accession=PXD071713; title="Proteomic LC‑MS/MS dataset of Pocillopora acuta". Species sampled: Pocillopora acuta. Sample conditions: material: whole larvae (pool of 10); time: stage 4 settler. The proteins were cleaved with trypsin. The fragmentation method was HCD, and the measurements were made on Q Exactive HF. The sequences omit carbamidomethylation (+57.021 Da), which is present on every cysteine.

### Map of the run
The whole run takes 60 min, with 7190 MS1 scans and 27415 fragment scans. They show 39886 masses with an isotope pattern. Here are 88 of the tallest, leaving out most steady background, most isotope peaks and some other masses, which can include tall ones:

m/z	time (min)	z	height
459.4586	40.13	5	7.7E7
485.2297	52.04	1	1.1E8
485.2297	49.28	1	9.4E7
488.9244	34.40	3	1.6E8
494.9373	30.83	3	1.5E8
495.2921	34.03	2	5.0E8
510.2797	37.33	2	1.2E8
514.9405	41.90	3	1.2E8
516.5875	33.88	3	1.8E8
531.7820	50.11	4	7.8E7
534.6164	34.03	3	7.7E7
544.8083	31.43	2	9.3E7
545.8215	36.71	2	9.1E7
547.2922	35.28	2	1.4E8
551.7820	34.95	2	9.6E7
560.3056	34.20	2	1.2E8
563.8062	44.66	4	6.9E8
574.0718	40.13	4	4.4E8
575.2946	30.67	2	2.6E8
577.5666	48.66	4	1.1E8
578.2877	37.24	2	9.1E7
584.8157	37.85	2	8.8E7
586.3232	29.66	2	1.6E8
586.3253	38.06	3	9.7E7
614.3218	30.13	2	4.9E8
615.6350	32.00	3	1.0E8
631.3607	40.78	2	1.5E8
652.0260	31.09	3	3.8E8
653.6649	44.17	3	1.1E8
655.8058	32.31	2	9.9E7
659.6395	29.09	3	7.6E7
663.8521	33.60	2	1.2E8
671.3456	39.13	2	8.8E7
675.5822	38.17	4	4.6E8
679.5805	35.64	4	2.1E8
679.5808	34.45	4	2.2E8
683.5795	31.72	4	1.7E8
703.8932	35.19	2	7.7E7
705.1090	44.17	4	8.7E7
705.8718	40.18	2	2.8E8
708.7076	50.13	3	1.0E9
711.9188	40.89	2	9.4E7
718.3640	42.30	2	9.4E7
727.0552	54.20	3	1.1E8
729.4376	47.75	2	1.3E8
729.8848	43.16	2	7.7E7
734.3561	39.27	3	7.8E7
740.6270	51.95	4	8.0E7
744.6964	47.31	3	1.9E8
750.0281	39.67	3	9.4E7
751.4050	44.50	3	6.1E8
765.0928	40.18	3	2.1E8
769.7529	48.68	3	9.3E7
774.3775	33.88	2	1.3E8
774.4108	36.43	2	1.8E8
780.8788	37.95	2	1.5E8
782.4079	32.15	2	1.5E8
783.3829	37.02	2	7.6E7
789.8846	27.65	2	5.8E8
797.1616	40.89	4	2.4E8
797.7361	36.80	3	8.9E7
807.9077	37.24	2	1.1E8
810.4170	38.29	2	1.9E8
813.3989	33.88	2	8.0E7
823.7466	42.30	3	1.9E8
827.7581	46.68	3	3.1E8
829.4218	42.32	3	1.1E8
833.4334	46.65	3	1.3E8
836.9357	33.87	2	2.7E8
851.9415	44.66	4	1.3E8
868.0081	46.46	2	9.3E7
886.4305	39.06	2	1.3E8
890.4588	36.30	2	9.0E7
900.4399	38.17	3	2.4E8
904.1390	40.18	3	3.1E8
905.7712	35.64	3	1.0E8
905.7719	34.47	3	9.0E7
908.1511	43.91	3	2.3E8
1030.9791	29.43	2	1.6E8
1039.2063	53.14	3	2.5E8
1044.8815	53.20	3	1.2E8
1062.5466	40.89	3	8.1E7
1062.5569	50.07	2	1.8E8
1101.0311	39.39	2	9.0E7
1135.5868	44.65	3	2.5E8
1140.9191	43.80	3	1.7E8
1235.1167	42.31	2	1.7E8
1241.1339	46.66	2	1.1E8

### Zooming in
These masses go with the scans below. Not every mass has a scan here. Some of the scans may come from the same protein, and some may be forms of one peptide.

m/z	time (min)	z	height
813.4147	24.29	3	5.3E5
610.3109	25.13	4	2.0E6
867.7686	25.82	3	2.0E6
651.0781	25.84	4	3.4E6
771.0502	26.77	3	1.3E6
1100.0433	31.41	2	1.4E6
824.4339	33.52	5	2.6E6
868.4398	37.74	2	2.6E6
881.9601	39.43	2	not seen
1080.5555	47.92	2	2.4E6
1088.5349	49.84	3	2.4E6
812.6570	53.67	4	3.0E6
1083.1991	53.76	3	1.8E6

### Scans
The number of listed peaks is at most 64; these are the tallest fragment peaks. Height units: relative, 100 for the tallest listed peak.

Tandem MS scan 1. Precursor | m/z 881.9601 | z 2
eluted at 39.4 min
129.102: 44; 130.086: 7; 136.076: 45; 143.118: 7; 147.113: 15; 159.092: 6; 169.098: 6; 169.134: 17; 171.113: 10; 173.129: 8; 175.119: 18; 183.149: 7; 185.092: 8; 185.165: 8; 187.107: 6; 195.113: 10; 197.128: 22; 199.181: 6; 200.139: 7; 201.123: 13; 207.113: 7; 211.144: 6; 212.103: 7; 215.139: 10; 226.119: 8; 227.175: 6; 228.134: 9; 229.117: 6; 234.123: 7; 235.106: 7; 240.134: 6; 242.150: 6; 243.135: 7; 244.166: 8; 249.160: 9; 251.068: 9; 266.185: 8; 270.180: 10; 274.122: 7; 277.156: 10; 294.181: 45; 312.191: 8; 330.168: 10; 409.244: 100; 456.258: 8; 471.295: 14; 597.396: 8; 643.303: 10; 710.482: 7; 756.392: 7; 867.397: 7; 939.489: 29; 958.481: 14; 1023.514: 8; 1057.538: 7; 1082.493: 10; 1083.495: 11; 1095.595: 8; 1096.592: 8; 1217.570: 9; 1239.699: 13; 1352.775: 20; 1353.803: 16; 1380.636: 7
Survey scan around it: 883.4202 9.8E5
Fragment annotation: 136.076 -> immonium Y, 143.118 -> a2+, 171.113 -> b2+, 175.119 -> y1+, 270.180 -> b3+, 958.481 -> y8+, 1057.538 -> y9+, 1217.570 -> y10+, 1380.636 -> y11+
Candidate sequences:
1) GIVLYCVGCEPNILR	0.80
Source protein: VWFA domain-containing protein (pdam_00014971, A0A3M6TPN9, Pocillopora damicornis), if the peptide is right

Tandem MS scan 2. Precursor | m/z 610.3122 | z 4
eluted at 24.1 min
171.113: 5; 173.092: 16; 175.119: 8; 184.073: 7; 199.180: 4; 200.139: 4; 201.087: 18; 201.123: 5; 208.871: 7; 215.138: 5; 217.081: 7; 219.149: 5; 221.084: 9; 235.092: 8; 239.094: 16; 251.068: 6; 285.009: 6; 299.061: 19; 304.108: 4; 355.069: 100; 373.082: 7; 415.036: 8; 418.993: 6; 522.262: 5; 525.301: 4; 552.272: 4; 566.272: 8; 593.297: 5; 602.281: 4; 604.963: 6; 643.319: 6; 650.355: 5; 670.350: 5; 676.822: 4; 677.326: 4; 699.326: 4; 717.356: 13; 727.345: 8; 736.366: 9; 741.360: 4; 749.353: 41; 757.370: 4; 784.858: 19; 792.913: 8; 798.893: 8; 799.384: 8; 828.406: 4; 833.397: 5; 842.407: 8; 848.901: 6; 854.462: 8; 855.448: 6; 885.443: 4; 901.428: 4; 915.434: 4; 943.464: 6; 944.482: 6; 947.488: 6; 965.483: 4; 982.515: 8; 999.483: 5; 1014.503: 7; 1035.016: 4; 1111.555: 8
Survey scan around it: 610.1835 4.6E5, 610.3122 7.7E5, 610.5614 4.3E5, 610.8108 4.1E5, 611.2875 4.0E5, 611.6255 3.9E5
Fragment annotation: 173.092 -> a2+, 201.087 -> b2+, 525.301 -> y4+, 854.462 -> y7+, 855.448 -> y14++, 947.488 -> y16++, 965.483 -> y8-NH3+, 982.515 -> y8+, 1111.555 -> y9+
Candidate sequences:
1) AEVASSPSKDEIIEQSELSYKK	0.90
Source protein: 14-3-3 domain-containing protein (pdam_00009441, A0A3M6TGC9, Pocillopora damicornis)

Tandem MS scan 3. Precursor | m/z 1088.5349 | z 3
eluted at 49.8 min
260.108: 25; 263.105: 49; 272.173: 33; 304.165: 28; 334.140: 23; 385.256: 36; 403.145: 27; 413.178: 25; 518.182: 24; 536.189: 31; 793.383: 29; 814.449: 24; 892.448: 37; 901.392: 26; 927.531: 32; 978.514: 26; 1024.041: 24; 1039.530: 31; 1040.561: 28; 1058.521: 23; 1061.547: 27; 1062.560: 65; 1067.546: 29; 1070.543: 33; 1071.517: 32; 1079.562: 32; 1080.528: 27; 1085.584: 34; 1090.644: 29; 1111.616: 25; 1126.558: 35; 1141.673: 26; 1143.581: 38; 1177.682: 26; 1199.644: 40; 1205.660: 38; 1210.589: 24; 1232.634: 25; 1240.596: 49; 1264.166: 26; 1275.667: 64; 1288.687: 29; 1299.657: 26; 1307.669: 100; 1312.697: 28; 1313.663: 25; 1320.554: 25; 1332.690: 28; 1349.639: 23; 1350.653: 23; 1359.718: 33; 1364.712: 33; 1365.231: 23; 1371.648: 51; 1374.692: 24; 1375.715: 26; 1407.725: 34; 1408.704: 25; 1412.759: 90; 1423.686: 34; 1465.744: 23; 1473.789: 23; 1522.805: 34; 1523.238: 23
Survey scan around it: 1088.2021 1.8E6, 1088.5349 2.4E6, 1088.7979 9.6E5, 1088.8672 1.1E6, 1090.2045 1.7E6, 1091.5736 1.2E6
Fragment annotation: 334.140 -> b3+, 518.182 -> b5-H2O+, 536.189 -> b5+, 978.514 -> y16++, 1085.584 -> y18++, 1090.644 -> y9+, 1199.644 -> y20++, 1205.660 -> y10+, 1264.166 -> y21++, 1275.667 -> y22-CH4SO++, 1307.669 -> y22++, 1407.725 -> y24++
Candidate sequences:
1) AFDDSISELDTLKEDSYKDSTLIM[Oxidation]QLLR as its M+1 isotope	0.90
Source protein: 14-3-3 domain-containing protein (pdam_00009441, A0A3M6TGC9, Pocillopora damicornis)

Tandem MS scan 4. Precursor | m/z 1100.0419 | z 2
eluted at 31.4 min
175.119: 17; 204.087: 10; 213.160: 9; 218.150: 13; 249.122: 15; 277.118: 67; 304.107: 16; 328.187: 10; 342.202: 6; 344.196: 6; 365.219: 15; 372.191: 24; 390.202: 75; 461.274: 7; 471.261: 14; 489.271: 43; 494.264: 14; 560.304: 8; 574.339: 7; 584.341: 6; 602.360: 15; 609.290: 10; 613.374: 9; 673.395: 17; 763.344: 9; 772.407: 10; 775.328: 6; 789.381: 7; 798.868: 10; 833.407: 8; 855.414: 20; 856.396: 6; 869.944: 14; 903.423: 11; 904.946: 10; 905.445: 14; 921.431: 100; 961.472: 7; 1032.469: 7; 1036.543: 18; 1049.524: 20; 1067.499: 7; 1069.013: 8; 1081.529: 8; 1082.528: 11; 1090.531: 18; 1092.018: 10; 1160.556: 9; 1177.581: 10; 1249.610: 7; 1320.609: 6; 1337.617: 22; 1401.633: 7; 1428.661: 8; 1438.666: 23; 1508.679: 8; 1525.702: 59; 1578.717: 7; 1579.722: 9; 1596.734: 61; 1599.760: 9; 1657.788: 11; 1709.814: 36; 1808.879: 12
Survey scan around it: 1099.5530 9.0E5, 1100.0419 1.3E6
Fragment annotation: 213.160 -> int IV, 218.150 -> y2+, 249.122 -> a2+, 277.118 -> b2+, 365.219 -> y3+, 372.191 -> b3-H2O+, 390.202 -> b3+, 461.274 -> a4+, 471.261 -> b4-H2O+, 489.271 -> b4+, 494.264 -> y4+, 584.341 -> b5-H2O+, 602.360 -> b5+, 609.290 -> y5+, 673.395 -> b6+, 763.344 -> y13++, 798.868 -> y14++, 855.414 -> y15++, 903.423 -> y8-H2O+, 904.946 -> y16++, 905.445 -> y16++ isotope, 921.431 -> y8+, 1049.524 -> y9+, 1090.531 -> precursor-H2O++, 1160.556 -> y10-NH3+, 1177.581 -> y10+, 1337.617 -> y11+, 1438.666 -> y12+, 1508.679 -> y13-NH3+, 1525.702 -> y13+, 1578.717 -> y14-H2O+, 1579.722 -> y14-NH3+, 1596.734 -> y14+, 1709.814 -> y15+, 1808.879 -> y16+
Candidate sequences:
1) EFIVLASTCQKPSQDEFAK as its M+1 isotope	0.99
Source protein: Adenylyl cyclase-associated protein (pdam_00015675, A0A3M6TZD8, Pocillopora damicornis)

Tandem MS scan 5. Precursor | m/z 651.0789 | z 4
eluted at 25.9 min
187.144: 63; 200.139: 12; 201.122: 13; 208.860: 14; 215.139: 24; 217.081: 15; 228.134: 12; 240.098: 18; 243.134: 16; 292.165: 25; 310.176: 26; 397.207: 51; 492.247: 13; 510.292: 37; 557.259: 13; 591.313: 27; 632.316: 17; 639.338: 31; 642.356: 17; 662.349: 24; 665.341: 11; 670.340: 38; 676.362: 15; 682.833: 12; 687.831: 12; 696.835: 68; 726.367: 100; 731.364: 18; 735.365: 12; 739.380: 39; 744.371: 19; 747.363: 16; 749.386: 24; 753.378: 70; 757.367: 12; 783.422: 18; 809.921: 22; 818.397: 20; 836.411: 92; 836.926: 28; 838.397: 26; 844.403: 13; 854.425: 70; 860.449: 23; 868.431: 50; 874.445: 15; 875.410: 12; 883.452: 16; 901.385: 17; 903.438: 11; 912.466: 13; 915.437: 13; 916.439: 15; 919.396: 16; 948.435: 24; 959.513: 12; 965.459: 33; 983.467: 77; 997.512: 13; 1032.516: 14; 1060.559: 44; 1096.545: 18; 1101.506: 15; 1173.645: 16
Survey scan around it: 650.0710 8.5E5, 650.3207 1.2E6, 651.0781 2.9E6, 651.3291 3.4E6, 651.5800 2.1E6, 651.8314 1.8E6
Fragment annotation: 200.139 -> int KA, 201.122 -> int LS, 215.139 -> int EI-CO, 217.081 -> int SE, 243.134 -> int EI, 292.165 -> b2+, 310.176 -> y2+, 397.207 -> y3+, 492.247 -> b4+, 510.292 -> y4+, 557.259 -> int PSKDE, 591.313 -> b5+, 632.316 -> b12++, 639.338 -> y5+, 662.349 -> b6+, 670.340 -> int PSKDEI, 687.831 -> b13-H2O++, 696.835 -> b13++, 726.367 -> y6+, 731.364 -> b7-H2O+, 744.371 -> b14-H2O++, 749.386 -> b7+, 753.378 -> b14++, 809.921 -> b15++, 818.397 -> b8-H2O+, 836.411 -> b8+, 854.425 -> y7+, 874.445 -> b16++, 883.452 -> y15++, 916.439 -> b9-NH3+, 965.459 -> y8-H2O+, 983.467 -> y8+, 1096.545 -> y9+
Candidate sequences:
1) YKAEVASSPSKDEIIEQSELSYK	0.99
Source protein: 14-3-3 domain-containing protein (pdam_00009441, A0A3M6TGC9, Pocillopora damicornis)

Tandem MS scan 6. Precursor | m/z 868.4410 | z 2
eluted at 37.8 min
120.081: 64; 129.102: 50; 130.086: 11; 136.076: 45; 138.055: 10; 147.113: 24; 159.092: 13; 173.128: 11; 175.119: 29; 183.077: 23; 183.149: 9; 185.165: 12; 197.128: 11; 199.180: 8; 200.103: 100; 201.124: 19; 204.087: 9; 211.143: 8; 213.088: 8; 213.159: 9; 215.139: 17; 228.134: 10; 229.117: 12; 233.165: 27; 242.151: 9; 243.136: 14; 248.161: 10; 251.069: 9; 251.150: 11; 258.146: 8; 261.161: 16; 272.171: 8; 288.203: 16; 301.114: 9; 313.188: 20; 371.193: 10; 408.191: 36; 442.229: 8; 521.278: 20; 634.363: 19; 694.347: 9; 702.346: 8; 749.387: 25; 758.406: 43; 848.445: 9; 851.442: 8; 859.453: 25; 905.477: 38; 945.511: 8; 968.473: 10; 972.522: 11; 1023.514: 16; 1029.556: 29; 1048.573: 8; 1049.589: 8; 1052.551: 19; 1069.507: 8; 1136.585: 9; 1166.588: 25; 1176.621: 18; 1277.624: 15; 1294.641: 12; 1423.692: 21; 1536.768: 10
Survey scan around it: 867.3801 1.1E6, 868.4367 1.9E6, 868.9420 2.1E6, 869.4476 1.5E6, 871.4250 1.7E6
Fragment annotation: 120.081 -> immonium F, 129.102 -> y1-H2O+, 130.086 -> y1-NH3+, 147.113 -> y1+, 183.077 -> b2-NH3+, 200.103 -> b2+, 201.124 -> int DL-CO, 215.139 -> int IE-CO, 229.117 -> int DL, 242.151 -> int QI, 243.136 -> int IE, 248.161 -> y2+, 313.188 -> b3+, 371.193 -> int QIE, 408.191 -> y3+, 442.229 -> b4+, 521.278 -> y4+, 634.363 -> y5+, 749.387 -> y6+, 848.445 -> y7+, 905.477 -> y8+, 1052.551 -> y9+, 1166.588 -> y10+, 1277.624 -> y11-NH3+, 1294.641 -> y11+, 1423.692 -> y12+, 1536.768 -> y13+
Candidate sequences:
1) AQIEQNFGVDLLCTK	0.99
Source protein: Uncharacterized protein (pdam_00025219, A0A3M6U7I4, Pocillopora damicornis)

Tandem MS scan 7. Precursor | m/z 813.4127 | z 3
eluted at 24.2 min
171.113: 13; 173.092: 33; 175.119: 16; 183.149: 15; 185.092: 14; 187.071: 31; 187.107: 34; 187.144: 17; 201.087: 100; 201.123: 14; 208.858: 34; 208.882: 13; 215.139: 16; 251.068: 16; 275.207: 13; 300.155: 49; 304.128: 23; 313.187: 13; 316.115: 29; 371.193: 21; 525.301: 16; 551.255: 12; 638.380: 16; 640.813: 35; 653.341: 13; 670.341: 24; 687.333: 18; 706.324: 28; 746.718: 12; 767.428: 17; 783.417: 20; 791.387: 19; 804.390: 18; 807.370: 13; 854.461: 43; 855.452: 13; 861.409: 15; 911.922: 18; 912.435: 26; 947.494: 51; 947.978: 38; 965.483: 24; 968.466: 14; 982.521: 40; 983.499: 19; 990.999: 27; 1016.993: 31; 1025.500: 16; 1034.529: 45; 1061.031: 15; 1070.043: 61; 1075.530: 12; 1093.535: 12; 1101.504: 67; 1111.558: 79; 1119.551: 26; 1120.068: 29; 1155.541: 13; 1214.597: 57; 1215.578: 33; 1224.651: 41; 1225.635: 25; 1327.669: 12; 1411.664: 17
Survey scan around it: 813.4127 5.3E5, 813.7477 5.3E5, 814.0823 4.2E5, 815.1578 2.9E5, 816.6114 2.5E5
Same neutral mass as scan 2, at another charge and at about the same time. Shared peaks include scan 2's b2+, y4+, y7+, y8+, y9+, y14++ and y16++.
Fragment annotation: 171.113 -> int VA, 173.092 -> a2+, 185.092 -> int SP, 201.087 -> b2+, 201.123 -> int LS, 275.207 -> y2+, 300.155 -> b3+, 313.187 -> int PSK, 371.193 -> b4+, 525.301 -> y4+, 551.255 -> b11++, 638.380 -> y5+, 670.341 -> int PSKDEI, 746.718 -> y20+++, 767.428 -> y6+, 854.461 -> y7+, 855.452 -> y14++, 947.494 -> y16++, 965.483 -> y8-NH3+, 982.521 -> y8+, 990.999 -> y17++, 1034.529 -> y18++, 1061.031 -> y19-H2O++, 1070.043 -> y19++, 1101.504 -> b11+, 1111.558 -> y9+, 1214.597 -> b12+, 1224.651 -> y10+, 1327.669 -> b13+
Candidate sequences:
1) AEVASSPSKDEIIEQSELSYKK	0.99
Source protein: 14-3-3 domain-containing protein (pdam_00009441, A0A3M6TGC9, Pocillopora damicornis)

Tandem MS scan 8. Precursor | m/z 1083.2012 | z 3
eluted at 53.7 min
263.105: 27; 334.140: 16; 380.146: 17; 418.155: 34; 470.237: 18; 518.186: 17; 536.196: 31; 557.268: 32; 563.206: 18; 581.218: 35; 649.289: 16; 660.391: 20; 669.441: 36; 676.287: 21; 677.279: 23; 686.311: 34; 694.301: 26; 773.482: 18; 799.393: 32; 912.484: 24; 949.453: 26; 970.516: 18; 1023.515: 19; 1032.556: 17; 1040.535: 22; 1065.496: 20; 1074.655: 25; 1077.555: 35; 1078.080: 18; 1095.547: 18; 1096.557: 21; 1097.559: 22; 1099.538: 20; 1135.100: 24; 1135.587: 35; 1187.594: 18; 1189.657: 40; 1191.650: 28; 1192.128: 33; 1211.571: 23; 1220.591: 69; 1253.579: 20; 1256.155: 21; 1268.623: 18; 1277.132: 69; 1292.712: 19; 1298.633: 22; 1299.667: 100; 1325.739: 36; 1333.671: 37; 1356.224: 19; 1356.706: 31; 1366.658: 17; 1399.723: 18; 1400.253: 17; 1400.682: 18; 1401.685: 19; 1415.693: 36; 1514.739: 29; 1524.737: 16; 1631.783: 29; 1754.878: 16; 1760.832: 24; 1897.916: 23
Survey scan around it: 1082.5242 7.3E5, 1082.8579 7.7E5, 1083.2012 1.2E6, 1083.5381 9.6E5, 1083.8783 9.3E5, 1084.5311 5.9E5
Fragment annotation: 334.140 -> b3+, 518.186 -> b5-H2O+, 536.196 -> b5+, 649.289 -> b6+, 660.391 -> y5+, 773.482 -> y6+, 970.516 -> y16++, 1074.655 -> y9+, 1135.100 -> y19++, 1189.657 -> y10+, 1191.650 -> y20++, 1256.155 -> y21++, 1299.667 -> y22++, 1356.224 -> y23++, 1399.723 -> y24++, 1514.739 -> y26++
Candidate sequences:
1) AFDDSISELDTLKEDSYKDSTLIMQLLR as its M+1 isotope	0.90
Source protein: 14-3-3 domain-containing protein (pdam_00009441, A0A3M6TGC9, Pocillopora damicornis)

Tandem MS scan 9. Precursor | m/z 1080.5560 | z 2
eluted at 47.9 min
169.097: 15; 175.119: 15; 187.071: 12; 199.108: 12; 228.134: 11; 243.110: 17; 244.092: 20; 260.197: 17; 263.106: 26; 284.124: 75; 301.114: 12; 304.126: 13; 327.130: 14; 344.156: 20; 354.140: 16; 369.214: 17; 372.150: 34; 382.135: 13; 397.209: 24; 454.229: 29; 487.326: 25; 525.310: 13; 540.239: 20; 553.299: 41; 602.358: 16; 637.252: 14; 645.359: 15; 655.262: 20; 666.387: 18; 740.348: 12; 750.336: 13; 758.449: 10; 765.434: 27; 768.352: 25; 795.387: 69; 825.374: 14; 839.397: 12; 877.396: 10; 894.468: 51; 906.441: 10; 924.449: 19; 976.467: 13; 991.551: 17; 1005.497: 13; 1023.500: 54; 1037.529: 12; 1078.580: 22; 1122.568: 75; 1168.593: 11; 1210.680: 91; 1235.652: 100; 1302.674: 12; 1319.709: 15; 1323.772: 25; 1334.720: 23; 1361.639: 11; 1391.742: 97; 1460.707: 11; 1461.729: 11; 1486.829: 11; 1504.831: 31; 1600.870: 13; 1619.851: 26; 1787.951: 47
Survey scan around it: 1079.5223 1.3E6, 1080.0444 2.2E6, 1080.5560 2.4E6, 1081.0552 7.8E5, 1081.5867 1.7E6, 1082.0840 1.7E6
Fragment annotation: 169.097 -> int PA, 187.071 -> int GE, 228.134 -> int QV, 243.110 -> b4+, 244.092 -> int DQ, 260.197 -> y2+, 284.124 -> int GEP, 301.114 -> int GGGE, 344.156 -> a5+, 354.140 -> b5-H2O+, 372.150 -> b5+, 397.209 -> int PADL, 454.229 -> int PADLG, 487.326 -> y4+, 540.239 -> b7+, 553.299 -> int PADLGV, 602.358 -> y5+, 637.252 -> b8-H2O+, 655.262 -> b8+, 750.336 -> b9-H2O+, 768.352 -> b9+, 825.374 -> b10+, 894.468 -> y7+, 906.441 -> b11-H2O+, 924.449 -> b11+, 1005.497 -> y8-H2O+, 1023.500 -> y8+, 1037.529 -> b12+, 1122.568 -> y9+, 1235.652 -> y10+, 1334.720 -> y11+, 1391.742 -> y12+, 1486.829 -> y13-H2O+, 1504.831 -> y13+, 1619.851 -> y14+, 1787.951 -> y16+
Candidate sequences:
1) AGGGEPADLGVIVEEYDQVLK as its M+1 isotope	0.99
Source protein: Adenylyl cyclase-associated protein (pdam_00015675, A0A3M6TZD8, Pocillopora damicornis)

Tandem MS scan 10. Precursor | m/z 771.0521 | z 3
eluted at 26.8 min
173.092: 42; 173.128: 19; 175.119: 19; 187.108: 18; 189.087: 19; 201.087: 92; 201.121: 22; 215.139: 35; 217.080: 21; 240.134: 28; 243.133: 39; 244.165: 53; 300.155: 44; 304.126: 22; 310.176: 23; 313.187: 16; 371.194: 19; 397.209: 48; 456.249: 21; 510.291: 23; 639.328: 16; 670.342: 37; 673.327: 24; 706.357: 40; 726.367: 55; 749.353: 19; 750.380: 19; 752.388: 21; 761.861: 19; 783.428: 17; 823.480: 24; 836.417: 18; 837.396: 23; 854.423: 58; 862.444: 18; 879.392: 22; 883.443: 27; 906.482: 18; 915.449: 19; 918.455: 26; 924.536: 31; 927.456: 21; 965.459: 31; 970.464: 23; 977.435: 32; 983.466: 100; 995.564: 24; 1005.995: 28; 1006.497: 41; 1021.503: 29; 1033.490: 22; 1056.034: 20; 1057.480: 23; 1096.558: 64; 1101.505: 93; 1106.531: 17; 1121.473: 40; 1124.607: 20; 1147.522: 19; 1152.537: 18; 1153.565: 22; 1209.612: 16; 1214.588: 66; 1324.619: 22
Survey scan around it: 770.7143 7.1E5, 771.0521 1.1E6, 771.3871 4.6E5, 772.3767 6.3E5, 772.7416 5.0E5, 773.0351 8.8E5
Fragment annotation: 173.092 -> a2+, 189.087 -> int SE-CO, 201.087 -> b2+, 215.139 -> int EI-CO, 217.080 -> int SE, 243.133 -> int EI, 300.155 -> b3+, 310.176 -> y2+, 313.187 -> int PSK, 371.194 -> b4+, 397.209 -> y3+, 510.291 -> y4+, 639.328 -> y5+, 670.342 -> int PSKDEI, 726.367 -> y6+, 836.417 -> b16++, 837.396 -> y7-NH3+, 854.423 -> y7+, 883.443 -> y15++, 918.455 -> y16-NH3++, 965.459 -> y8-H2O+, 970.464 -> y17++, 983.466 -> y8+, 1005.995 -> y18++, 1006.497 -> y18++ isotope, 1096.558 -> y9+, 1101.505 -> b11+, 1214.588 -> b12+
Candidate sequences:
1) AEVASSPSKDEIIEQSELSYK as its M+1 isotope	0.99
Source protein: 14-3-3 domain-containing protein (pdam_00009441, A0A3M6TGC9, Pocillopora damicornis)

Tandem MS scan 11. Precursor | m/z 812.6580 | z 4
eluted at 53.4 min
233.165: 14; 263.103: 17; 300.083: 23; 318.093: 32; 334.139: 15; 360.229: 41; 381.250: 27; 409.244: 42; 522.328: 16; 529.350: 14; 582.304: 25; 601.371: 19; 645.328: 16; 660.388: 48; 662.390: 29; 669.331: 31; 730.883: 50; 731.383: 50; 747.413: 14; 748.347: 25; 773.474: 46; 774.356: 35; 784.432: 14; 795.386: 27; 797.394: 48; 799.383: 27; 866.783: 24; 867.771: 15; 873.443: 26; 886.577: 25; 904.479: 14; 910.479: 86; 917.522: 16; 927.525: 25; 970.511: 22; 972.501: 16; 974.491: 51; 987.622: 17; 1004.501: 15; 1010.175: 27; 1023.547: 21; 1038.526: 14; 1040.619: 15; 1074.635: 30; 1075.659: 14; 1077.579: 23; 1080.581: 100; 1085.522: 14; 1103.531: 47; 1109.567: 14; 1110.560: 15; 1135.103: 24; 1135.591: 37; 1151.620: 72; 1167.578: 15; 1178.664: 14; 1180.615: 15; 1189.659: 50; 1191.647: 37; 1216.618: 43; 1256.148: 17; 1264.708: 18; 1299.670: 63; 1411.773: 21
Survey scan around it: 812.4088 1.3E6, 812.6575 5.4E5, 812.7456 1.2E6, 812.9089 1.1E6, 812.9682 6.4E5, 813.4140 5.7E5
Fragment annotation: 300.083 -> int DDS-H2O, 318.093 -> int DDS, 334.139 -> b3+, 529.350 -> y4+, 660.388 -> y5+, 773.474 -> y6+, 774.356 -> b14-NH3++, 784.432 -> y13++, 866.783 -> y22+++, 904.479 -> y23+++, 970.511 -> y16++, 1010.175 -> y26+++, 1074.635 -> y9+, 1077.579 -> y18++, 1135.103 -> y19++, 1189.659 -> y10+, 1191.647 -> y20++, 1256.148 -> y21++, 1299.670 -> y22++
Candidate sequences:
1) AFDDSISELDTLKEDSYKDSTLIMQLLR as its M+1 isotope	0.99
Source protein: 14-3-3 domain-containing protein (pdam_00009441, A0A3M6TGC9, Pocillopora damicornis)

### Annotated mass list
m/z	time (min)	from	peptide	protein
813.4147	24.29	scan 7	AEVASSPSKDEIIEQSELSYKK	14-3-3 domain-containing protein (A0A3M6TGC9)
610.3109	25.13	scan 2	AEVASSPSKDEIIEQSELSYKK	14-3-3 domain-containing protein (A0A3M6TGC9)
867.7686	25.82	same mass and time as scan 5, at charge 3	YKAEVASSPSKDEIIEQSELSYK	14-3-3 domain-containing protein (A0A3M6TGC9)
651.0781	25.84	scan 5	YKAEVASSPSKDEIIEQSELSYK	14-3-3 domain-containing protein (A0A3M6TGC9)
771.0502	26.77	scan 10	AEVASSPSKDEIIEQSELSYK as its M+1 isotope	14-3-3 domain-containing protein (A0A3M6TGC9)
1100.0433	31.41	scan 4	EFIVLASTCQKPSQDEFAK as its M+1 isotope	Adenylyl cyclase-associated protein (A0A3M6TZD8)
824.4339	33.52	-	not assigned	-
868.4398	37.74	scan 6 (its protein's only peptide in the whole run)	AQIEQNFGVDLLCTK	Uncharacterized protein (A0A3M6U7I4) (rests on one peptide)
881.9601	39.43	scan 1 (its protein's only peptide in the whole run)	GIVLYCVGCEPNILR (uncertain)	VWFA domain-containing protein (A0A3M6TPN9), if the peptide is right (rests on one peptide)
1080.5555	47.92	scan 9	AGGGEPADLGVIVEEYDQVLK as its M+1 isotope	Adenylyl cyclase-associated protein (A0A3M6TZD8)
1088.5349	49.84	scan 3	AFDDSISELDTLKEDSYKDSTLIM[Oxidation]QLLR as its M+1 isotope	14-3-3 domain-containing protein (A0A3M6TGC9)
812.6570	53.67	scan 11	AFDDSISELDTLKEDSYKDSTLIMQLLR as its M+1 isotope	14-3-3 domain-containing protein (A0A3M6TGC9)
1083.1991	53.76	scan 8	AFDDSISELDTLKEDSYKDSTLIMQLLR as its M+1 isotope	14-3-3 domain-containing protein (A0A3M6TGC9)

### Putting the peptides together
- Scans 2, 3, 5, 7, 8, 10 and 11: 4 peptides of 14-3-3 domain-containing protein (pdam_00009441, A0A3M6TGC9, Pocillopora damicornis). These scans cover residues 140-163 and 207-234 of its 254 residues.
- Scans 4 and 9: 2 peptides of Adenylyl cyclase-associated protein (pdam_00015675, A0A3M6TZD8, Pocillopora damicornis). These scans cover residues 26-46 and 79-97 of its 442 residues.